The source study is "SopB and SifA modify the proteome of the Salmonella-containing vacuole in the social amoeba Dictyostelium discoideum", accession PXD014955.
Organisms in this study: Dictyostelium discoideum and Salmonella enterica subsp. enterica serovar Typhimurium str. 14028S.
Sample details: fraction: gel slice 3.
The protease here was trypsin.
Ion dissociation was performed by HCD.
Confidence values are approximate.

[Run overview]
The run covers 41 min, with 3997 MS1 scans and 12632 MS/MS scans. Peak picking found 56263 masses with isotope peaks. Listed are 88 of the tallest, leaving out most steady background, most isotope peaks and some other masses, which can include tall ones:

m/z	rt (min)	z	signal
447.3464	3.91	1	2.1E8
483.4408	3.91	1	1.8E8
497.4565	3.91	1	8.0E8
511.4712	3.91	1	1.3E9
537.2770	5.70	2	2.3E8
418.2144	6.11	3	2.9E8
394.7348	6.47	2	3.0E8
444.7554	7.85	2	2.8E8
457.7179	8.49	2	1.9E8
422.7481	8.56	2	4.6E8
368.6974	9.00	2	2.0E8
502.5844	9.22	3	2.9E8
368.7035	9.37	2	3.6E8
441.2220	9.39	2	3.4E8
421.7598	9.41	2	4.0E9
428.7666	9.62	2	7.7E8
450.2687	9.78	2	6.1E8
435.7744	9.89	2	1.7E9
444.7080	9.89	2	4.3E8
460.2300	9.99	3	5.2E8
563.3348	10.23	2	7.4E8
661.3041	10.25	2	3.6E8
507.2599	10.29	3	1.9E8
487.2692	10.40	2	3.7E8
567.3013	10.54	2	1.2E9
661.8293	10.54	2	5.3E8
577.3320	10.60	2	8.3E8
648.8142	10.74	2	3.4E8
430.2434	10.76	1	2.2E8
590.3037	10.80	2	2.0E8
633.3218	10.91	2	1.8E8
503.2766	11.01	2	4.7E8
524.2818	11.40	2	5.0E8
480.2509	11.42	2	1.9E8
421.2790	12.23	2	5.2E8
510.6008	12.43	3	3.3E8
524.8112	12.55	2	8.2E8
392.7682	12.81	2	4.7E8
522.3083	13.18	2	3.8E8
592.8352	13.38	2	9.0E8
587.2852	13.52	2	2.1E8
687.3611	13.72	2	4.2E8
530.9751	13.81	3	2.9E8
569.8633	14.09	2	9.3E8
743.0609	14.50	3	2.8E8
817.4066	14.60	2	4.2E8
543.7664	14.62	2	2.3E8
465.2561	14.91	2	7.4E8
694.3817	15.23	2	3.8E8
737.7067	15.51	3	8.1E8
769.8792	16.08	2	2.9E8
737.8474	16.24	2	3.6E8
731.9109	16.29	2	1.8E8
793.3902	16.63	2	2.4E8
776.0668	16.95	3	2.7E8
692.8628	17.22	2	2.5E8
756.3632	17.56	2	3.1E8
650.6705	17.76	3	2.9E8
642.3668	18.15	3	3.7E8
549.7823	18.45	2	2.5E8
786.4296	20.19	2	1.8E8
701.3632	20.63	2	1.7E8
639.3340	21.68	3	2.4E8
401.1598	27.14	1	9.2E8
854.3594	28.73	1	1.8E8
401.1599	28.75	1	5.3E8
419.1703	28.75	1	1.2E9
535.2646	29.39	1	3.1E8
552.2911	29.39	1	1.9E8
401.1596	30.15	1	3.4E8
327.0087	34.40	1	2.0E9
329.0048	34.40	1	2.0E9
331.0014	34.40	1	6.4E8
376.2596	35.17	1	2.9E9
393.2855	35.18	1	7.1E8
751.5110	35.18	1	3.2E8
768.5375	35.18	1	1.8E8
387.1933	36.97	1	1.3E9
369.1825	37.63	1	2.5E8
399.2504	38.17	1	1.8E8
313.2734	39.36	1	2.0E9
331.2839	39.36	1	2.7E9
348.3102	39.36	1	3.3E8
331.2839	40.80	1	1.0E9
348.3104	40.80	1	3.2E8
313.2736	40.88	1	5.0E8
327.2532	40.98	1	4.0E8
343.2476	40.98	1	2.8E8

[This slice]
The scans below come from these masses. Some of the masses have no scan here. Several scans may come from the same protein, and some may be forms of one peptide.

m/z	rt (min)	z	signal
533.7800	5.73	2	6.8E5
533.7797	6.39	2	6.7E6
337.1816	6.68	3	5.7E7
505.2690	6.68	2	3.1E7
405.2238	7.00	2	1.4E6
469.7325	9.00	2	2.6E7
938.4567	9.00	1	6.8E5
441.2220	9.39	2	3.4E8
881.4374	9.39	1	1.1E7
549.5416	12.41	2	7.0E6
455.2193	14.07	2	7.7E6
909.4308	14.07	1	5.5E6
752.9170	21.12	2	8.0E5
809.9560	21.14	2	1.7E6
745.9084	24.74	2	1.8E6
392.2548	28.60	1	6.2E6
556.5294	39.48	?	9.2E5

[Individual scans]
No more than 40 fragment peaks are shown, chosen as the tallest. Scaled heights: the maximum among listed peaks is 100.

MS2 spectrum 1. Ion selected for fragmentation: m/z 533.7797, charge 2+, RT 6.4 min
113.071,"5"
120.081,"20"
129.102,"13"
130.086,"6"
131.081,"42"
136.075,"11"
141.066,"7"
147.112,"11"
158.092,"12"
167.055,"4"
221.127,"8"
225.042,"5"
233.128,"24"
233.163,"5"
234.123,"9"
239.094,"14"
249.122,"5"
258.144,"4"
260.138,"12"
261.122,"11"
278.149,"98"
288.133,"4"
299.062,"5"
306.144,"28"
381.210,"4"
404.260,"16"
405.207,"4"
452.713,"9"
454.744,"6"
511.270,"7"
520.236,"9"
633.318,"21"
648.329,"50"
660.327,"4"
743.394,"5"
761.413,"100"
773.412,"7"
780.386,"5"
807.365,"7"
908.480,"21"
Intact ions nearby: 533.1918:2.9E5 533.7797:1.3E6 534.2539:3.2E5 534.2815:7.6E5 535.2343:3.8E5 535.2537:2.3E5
Best hit: (cam)-TFLDETRK
Match probability: 0.80
Competing matches: none close
Peak assignments: {"761.413": "y6", "278.149": "a2", "648.329": "y5", "131.081": "a1", "306.144": "b2", "908.480": "y7", "120.081": "imm. F", "404.260": "y3", "129.102": "y1-H2O", "147.112": "y1", "130.086": "y1-NH3", "454.744": "y7^2+", "288.133": "b2-H2O", "381.210": "y6^2+"}

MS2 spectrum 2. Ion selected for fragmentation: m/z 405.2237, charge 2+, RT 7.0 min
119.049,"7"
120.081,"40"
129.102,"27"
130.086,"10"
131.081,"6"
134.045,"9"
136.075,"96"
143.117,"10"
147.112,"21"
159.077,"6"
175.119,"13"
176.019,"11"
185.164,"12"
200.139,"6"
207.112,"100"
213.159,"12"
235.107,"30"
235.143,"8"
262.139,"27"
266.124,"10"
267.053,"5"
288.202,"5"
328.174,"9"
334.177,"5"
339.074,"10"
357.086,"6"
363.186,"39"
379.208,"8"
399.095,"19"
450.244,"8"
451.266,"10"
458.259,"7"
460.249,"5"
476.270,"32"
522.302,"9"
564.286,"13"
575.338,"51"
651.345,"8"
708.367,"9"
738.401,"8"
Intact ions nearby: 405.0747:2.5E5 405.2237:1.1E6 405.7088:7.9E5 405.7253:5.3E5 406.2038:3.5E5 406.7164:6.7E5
Best hit: AYVLTDK
Match probability: 0.99
Competing matches: none close
Peak assignments: {"207.112": "a2", "136.075": "imm. Y", "575.338": "y5", "363.186": "y3", "476.270": "y4", "235.107": "b2", "129.102": "y1-H2O", "262.139": "y2", "147.112": "y1", "213.159": "VL internal", "185.164": "VL-CO internal", "130.086": "y1-NH3", "738.401": "y6", "458.259": "y4-H2O", "334.177": "b3"}

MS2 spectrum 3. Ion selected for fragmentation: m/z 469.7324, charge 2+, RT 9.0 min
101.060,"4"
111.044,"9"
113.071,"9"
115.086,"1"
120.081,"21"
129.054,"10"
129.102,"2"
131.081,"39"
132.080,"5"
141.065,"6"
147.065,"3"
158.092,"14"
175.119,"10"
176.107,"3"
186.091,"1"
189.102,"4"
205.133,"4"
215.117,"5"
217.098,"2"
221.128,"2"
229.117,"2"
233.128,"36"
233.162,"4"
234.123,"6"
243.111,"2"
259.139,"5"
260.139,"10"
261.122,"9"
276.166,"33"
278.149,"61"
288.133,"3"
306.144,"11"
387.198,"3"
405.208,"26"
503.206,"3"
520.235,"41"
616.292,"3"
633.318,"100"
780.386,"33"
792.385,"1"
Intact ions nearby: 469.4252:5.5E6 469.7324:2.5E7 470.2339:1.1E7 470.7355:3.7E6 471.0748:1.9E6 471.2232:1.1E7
Best hit: (cam)-TFLDETR
Match probability: 0.85
Competing matches: none close
Peak assignments: {"633.318": "y5", "278.149": "a2", "520.235": "y4", "131.081": "a1", "276.166": "y2", "780.386": "y6", "405.208": "y3", "120.081": "imm. F", "158.092": "y1-NH3", "306.144": "b2", "175.119": "y1", "259.139": "y2-NH3", "288.133": "b2-H2O", "616.292": "y5-NH3", "387.198": "y3-H2O", "503.206": "y4-NH3", "229.117": "LD internal"}

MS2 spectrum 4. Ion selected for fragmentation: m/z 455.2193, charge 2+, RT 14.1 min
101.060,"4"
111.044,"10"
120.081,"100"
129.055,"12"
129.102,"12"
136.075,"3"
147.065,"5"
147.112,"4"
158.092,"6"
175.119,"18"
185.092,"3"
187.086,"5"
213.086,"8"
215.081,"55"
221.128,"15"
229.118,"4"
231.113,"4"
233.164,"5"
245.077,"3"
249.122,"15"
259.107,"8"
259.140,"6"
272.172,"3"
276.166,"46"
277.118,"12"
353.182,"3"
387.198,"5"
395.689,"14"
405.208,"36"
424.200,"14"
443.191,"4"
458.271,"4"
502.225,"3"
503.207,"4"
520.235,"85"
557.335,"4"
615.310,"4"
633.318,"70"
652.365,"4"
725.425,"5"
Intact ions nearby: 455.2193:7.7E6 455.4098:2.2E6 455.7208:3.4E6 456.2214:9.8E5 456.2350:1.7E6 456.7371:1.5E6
Relative to scan 3, this peptide measures about 29.03 Da lighter. Recurring here: that scan's y1, y2, y3, y4 and y5. Shifted by that mass: scan 3's b2 to 277.118.
Best hit: (fo)-TFLDETR
Match probability: 0.85
Competing matches: none close
Peak assignments: {"120.081": "imm. F", "520.235": "y4", "633.318": "y5", "276.166": "y2", "405.208": "y3", "175.119": "y1", "249.122": "a2", "277.118": "b2", "259.107": "b2-H2O", "259.140": "y2-NH3", "158.092": "y1-NH3", "387.198": "y3-H2O", "229.118": "LD internal", "503.207": "y4-NH3", "615.310": "y5-H2O", "502.225": "y4-H2O", "245.077": "DE internal"}

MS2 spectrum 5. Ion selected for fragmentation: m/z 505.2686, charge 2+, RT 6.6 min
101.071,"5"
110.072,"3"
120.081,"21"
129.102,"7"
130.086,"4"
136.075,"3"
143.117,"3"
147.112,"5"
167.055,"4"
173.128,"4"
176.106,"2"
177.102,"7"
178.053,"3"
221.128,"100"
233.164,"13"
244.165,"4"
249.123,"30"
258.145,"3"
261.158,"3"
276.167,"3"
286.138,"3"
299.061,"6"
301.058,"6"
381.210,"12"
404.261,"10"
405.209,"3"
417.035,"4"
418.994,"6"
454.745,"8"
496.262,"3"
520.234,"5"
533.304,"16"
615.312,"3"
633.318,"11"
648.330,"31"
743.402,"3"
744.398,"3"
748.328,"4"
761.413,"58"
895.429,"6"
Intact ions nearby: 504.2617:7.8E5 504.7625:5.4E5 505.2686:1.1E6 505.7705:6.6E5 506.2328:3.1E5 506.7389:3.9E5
Best hit: TFLDETRK
Match probability: 0.99
Competing matches: none close
Peak assignments: {"221.128": "a2", "761.413": "y6", "648.330": "y5", "249.123": "b2", "120.081": "imm. F", "533.304": "y4", "233.164": "FL-CO internal", "381.210": "y6^2+", "404.261": "y3", "454.745": "y7^2+", "129.102": "y1-H2O", "147.112": "y1", "130.086": "y1-NH3", "261.158": "FL internal", "496.262": "prec-H2O^2+", "743.402": "y6-H2O"}

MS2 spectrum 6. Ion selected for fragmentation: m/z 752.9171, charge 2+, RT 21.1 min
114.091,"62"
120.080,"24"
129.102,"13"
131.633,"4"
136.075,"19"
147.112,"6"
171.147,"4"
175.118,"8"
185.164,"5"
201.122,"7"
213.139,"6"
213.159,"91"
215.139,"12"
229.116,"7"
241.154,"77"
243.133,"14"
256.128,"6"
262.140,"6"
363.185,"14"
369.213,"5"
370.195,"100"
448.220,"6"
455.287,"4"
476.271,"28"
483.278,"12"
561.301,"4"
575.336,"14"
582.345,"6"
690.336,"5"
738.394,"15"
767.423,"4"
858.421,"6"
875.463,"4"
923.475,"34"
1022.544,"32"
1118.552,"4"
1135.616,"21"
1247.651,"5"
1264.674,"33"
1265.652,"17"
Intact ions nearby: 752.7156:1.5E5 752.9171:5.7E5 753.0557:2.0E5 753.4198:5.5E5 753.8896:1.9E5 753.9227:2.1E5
Against scan 2, the neutral mass is about 695.39 Da heavier. Shared peaks include scan 2's y1, y2, y3, y4, y5 and y6.
Best hit: (ac)-VVEIVNAYVLTDK
Match probability: 0.85
Competing matches: none close
Peak assignments: {"370.195": "b3", "213.159": "a2", "241.154": "b2", "114.091": "a1", "923.475": "y8", "1264.674": "y11", "1022.544": "y9", "476.271": "y4", "1135.616": "y10", "136.075": "imm. Y", "738.394": "y6", "243.133": "EI internal", "363.185": "y3", "575.336": "y5", "129.102": "y1-H2O", "483.278": "b4", "215.139": "LT internal", "229.116": "VE internal", "201.122": "VE-CO internal", "448.220": "VNAY internal", "262.140": "y2", "147.112": "y1", "582.345": "b5", "1247.651": "y11-NH3", "455.287": "a4", "767.423": "b7"}

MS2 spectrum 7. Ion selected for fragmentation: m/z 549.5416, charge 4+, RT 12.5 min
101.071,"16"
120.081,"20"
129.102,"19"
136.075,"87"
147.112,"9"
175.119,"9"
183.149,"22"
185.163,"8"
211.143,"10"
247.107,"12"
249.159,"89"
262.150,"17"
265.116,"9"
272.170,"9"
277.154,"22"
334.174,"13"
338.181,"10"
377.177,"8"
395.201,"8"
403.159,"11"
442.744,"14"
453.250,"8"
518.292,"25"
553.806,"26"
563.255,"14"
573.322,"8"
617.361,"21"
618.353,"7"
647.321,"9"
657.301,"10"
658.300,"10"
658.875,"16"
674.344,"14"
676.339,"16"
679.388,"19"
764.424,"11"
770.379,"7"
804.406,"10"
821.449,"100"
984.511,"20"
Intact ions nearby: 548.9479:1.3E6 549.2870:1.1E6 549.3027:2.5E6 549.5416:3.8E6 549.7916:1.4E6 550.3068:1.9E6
Best hit: QYC(cam)VVLDPIGANGKPQLGHK as its M+1 isotope
Match probability: 0.60
Competing matches: none close
Peak assignments: {"136.075": "imm. Y", "553.806": "y11^2+", "129.102": "y1-H2O", "679.388": "y6", "101.071": "a1", "658.875": "y13^2+", "764.424": "y15-NH3^2+", "147.112": "y1"}

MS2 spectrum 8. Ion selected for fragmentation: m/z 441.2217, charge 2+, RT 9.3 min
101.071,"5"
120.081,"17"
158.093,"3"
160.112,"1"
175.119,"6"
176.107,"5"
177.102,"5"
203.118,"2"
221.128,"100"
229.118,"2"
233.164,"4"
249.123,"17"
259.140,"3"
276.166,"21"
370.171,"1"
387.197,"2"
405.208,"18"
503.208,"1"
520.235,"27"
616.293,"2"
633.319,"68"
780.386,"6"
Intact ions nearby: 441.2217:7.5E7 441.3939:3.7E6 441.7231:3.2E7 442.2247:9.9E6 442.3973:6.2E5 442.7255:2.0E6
Against scan 3, the neutral mass is about 57.02 Da lighter. Recurring here: scan 3's y1, y2, y3, y4, y5 and y6. Moved by the same mass: scan 3's b2 to 249.123.
Best hit: TFLDETR
Match probability: 0.99
Competing matches: none close
Peak assignments: {"221.128": "a2", "633.319": "y5", "520.235": "y4", "276.166": "y2", "405.208": "y3", "120.081": "imm. F", "249.123": "b2", "175.119": "y1", "780.386": "y6", "259.140": "y2-NH3", "158.093": "y1-NH3", "616.293": "y5-NH3", "229.118": "LD internal", "387.197": "y3-H2O", "503.208": "y4-NH3"}

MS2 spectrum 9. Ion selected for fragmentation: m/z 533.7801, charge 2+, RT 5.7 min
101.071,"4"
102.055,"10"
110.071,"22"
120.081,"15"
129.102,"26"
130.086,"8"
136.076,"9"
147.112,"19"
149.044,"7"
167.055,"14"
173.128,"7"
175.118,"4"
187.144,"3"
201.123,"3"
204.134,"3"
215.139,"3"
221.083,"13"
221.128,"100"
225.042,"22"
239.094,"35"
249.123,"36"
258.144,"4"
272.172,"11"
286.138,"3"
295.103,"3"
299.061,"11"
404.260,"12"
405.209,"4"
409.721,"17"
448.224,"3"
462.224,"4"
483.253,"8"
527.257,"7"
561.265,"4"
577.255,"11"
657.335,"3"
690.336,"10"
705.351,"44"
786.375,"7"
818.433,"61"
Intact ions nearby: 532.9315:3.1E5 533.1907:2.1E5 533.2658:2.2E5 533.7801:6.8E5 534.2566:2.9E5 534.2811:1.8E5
Best hit: TFLD(cam)ETRK
Match probability: 0.40
Competing matches: TFLDE(cam)TRK (0.35)
The peaks do not settle the modification site.
Peak assignments under the best match: {"221.128": "a2", "818.433": "y6", "705.351": "y5", "249.123": "b2", "129.102": "y1-H2O", "147.112": "y1", "409.721": "y6^2+", "120.081": "imm. F", "404.260": "y3", "102.055": "imm. E", "483.253": "y7^2+", "130.086": "y1-NH3", "258.144": "LD(cam)-CO internal", "286.138": "LD(cam) internal"}

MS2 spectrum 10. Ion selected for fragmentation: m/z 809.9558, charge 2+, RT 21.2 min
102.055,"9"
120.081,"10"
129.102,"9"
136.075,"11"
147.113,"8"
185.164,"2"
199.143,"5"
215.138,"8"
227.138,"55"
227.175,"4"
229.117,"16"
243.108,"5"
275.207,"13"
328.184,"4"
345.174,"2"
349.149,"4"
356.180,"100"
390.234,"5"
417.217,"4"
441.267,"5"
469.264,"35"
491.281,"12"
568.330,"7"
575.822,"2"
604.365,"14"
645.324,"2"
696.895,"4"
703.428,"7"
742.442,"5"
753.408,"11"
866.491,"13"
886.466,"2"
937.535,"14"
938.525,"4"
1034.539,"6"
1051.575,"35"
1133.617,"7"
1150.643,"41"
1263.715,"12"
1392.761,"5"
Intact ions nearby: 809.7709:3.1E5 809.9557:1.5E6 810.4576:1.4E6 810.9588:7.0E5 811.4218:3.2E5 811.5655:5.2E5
Best hit: (fo)-VVEIVNAYVLTDKK
Match probability: 0.85
Competing matches: none close
Peak assignments: {"356.180": "b3", "227.138": "b2", "1150.643": "y10", "1051.575": "y9", "469.264": "b4", "229.117": "VE internal", "937.535": "y8", "604.365": "y5", "275.207": "y2", "866.491": "y7", "1263.715": "y11", "491.281": "y4", "136.075": "imm. Y", "753.408": "b7", "129.102": "y1-H2O", "102.055": "imm. E", "147.113": "y1", "215.138": "LT internal", "568.330": "b5", "1133.617": "y10-NH3", "703.428": "y6", "1034.539": "y9-NH3", "199.143": "a2", "390.234": "y3", "1392.761": "y12", "441.267": "a4", "349.149": "NAY internal", "328.184": "a3", "696.895": "y12^2+", "345.174": "TDK internal", "575.822": "y10^2+"}

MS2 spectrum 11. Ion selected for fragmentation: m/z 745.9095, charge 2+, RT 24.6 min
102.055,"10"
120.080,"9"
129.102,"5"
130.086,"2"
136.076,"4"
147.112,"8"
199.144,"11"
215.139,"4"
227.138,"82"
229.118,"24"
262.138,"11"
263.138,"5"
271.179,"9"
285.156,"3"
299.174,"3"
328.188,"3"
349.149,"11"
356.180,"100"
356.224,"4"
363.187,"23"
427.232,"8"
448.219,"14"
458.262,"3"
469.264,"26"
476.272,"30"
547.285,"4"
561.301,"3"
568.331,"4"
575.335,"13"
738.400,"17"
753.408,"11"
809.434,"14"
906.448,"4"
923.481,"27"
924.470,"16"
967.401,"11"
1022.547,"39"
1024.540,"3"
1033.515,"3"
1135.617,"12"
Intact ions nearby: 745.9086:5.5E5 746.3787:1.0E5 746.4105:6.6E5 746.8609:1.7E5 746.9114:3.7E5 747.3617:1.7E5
Relative to scan 10, the neutral mass is about 128.09 Da lighter. Recurring here: scan 10's b2, b3, b4, b5, b7 and y1. Moved by the same mass: scan 10's y3 to 262.138 (y2 here), y4 to 363.187 (y3 here), y5 to 476.272 (y4 here), y6 to 575.335 (y5 here), y7 to 738.400 (y6 here).
Best hit: (fo)-VVEIVNAYVLTDK
Match probability: 0.85
Competing matches: none close
Peak assignments: {"356.180": "b3", "227.138": "b2", "1022.547": "y9", "476.272": "y4", "923.481": "y8", "469.264": "b4", "229.118": "VE internal", "363.187": "y3", "738.400": "y6", "448.219": "VNAY internal", "809.434": "y7", "575.335": "y5", "1135.617": "y10", "349.149": "NAY internal", "753.408": "b7", "199.144": "a2", "262.138": "y2", "102.055": "imm. E", "147.112": "y1", "129.102": "y1-H2O", "263.138": "YV internal", "215.139": "LT internal", "568.331": "b5", "906.448": "y8-NH3", "136.076": "imm. Y", "328.188": "a3", "285.156": "VNA internal", "458.262": "y4-H2O", "130.086": "y1-NH3"}

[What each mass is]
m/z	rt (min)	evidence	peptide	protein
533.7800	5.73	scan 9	TFLD(cam)ETRK (only a guess)	mvpA, if the peptide is right
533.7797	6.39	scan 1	(cam)-TFLDETRK (uncertain)	mvpA, if the peptide is right
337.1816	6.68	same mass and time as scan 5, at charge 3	TFLDETRK	mvpA
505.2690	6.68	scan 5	TFLDETRK	mvpA
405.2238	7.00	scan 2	AYVLTDK	mvpA
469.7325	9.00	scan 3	(cam)-TFLDETR	mvpA
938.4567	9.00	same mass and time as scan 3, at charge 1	(cam)-TFLDETR	mvpA
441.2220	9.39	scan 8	TFLDETR	mvpA
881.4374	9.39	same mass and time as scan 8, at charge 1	TFLDETR	mvpA
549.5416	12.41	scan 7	QYC(cam)VVLDPIGANGKPQLGHK as its M+1 isotope (uncertain)	mvpA, if the peptide is right
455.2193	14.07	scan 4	(fo)-TFLDETR	mvpA
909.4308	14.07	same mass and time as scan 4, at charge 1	(fo)-TFLDETR	mvpA
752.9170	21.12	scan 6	(ac)-VVEIVNAYVLTDK	mvpA
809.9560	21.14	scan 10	(fo)-VVEIVNAYVLTDKK	mvpA
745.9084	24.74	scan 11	(fo)-VVEIVNAYVLTDK	mvpA
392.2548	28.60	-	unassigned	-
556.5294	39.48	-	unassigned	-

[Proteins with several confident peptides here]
- Scans 2, 3, 4, 5, 6, 8, 10 and 11: 5 peptides of Major vault protein alpha (mvpA, P34118). These scans cover residues 211-224 and 233-240 of its 843 residues. Scans 1, 7 and 9 may belong here too.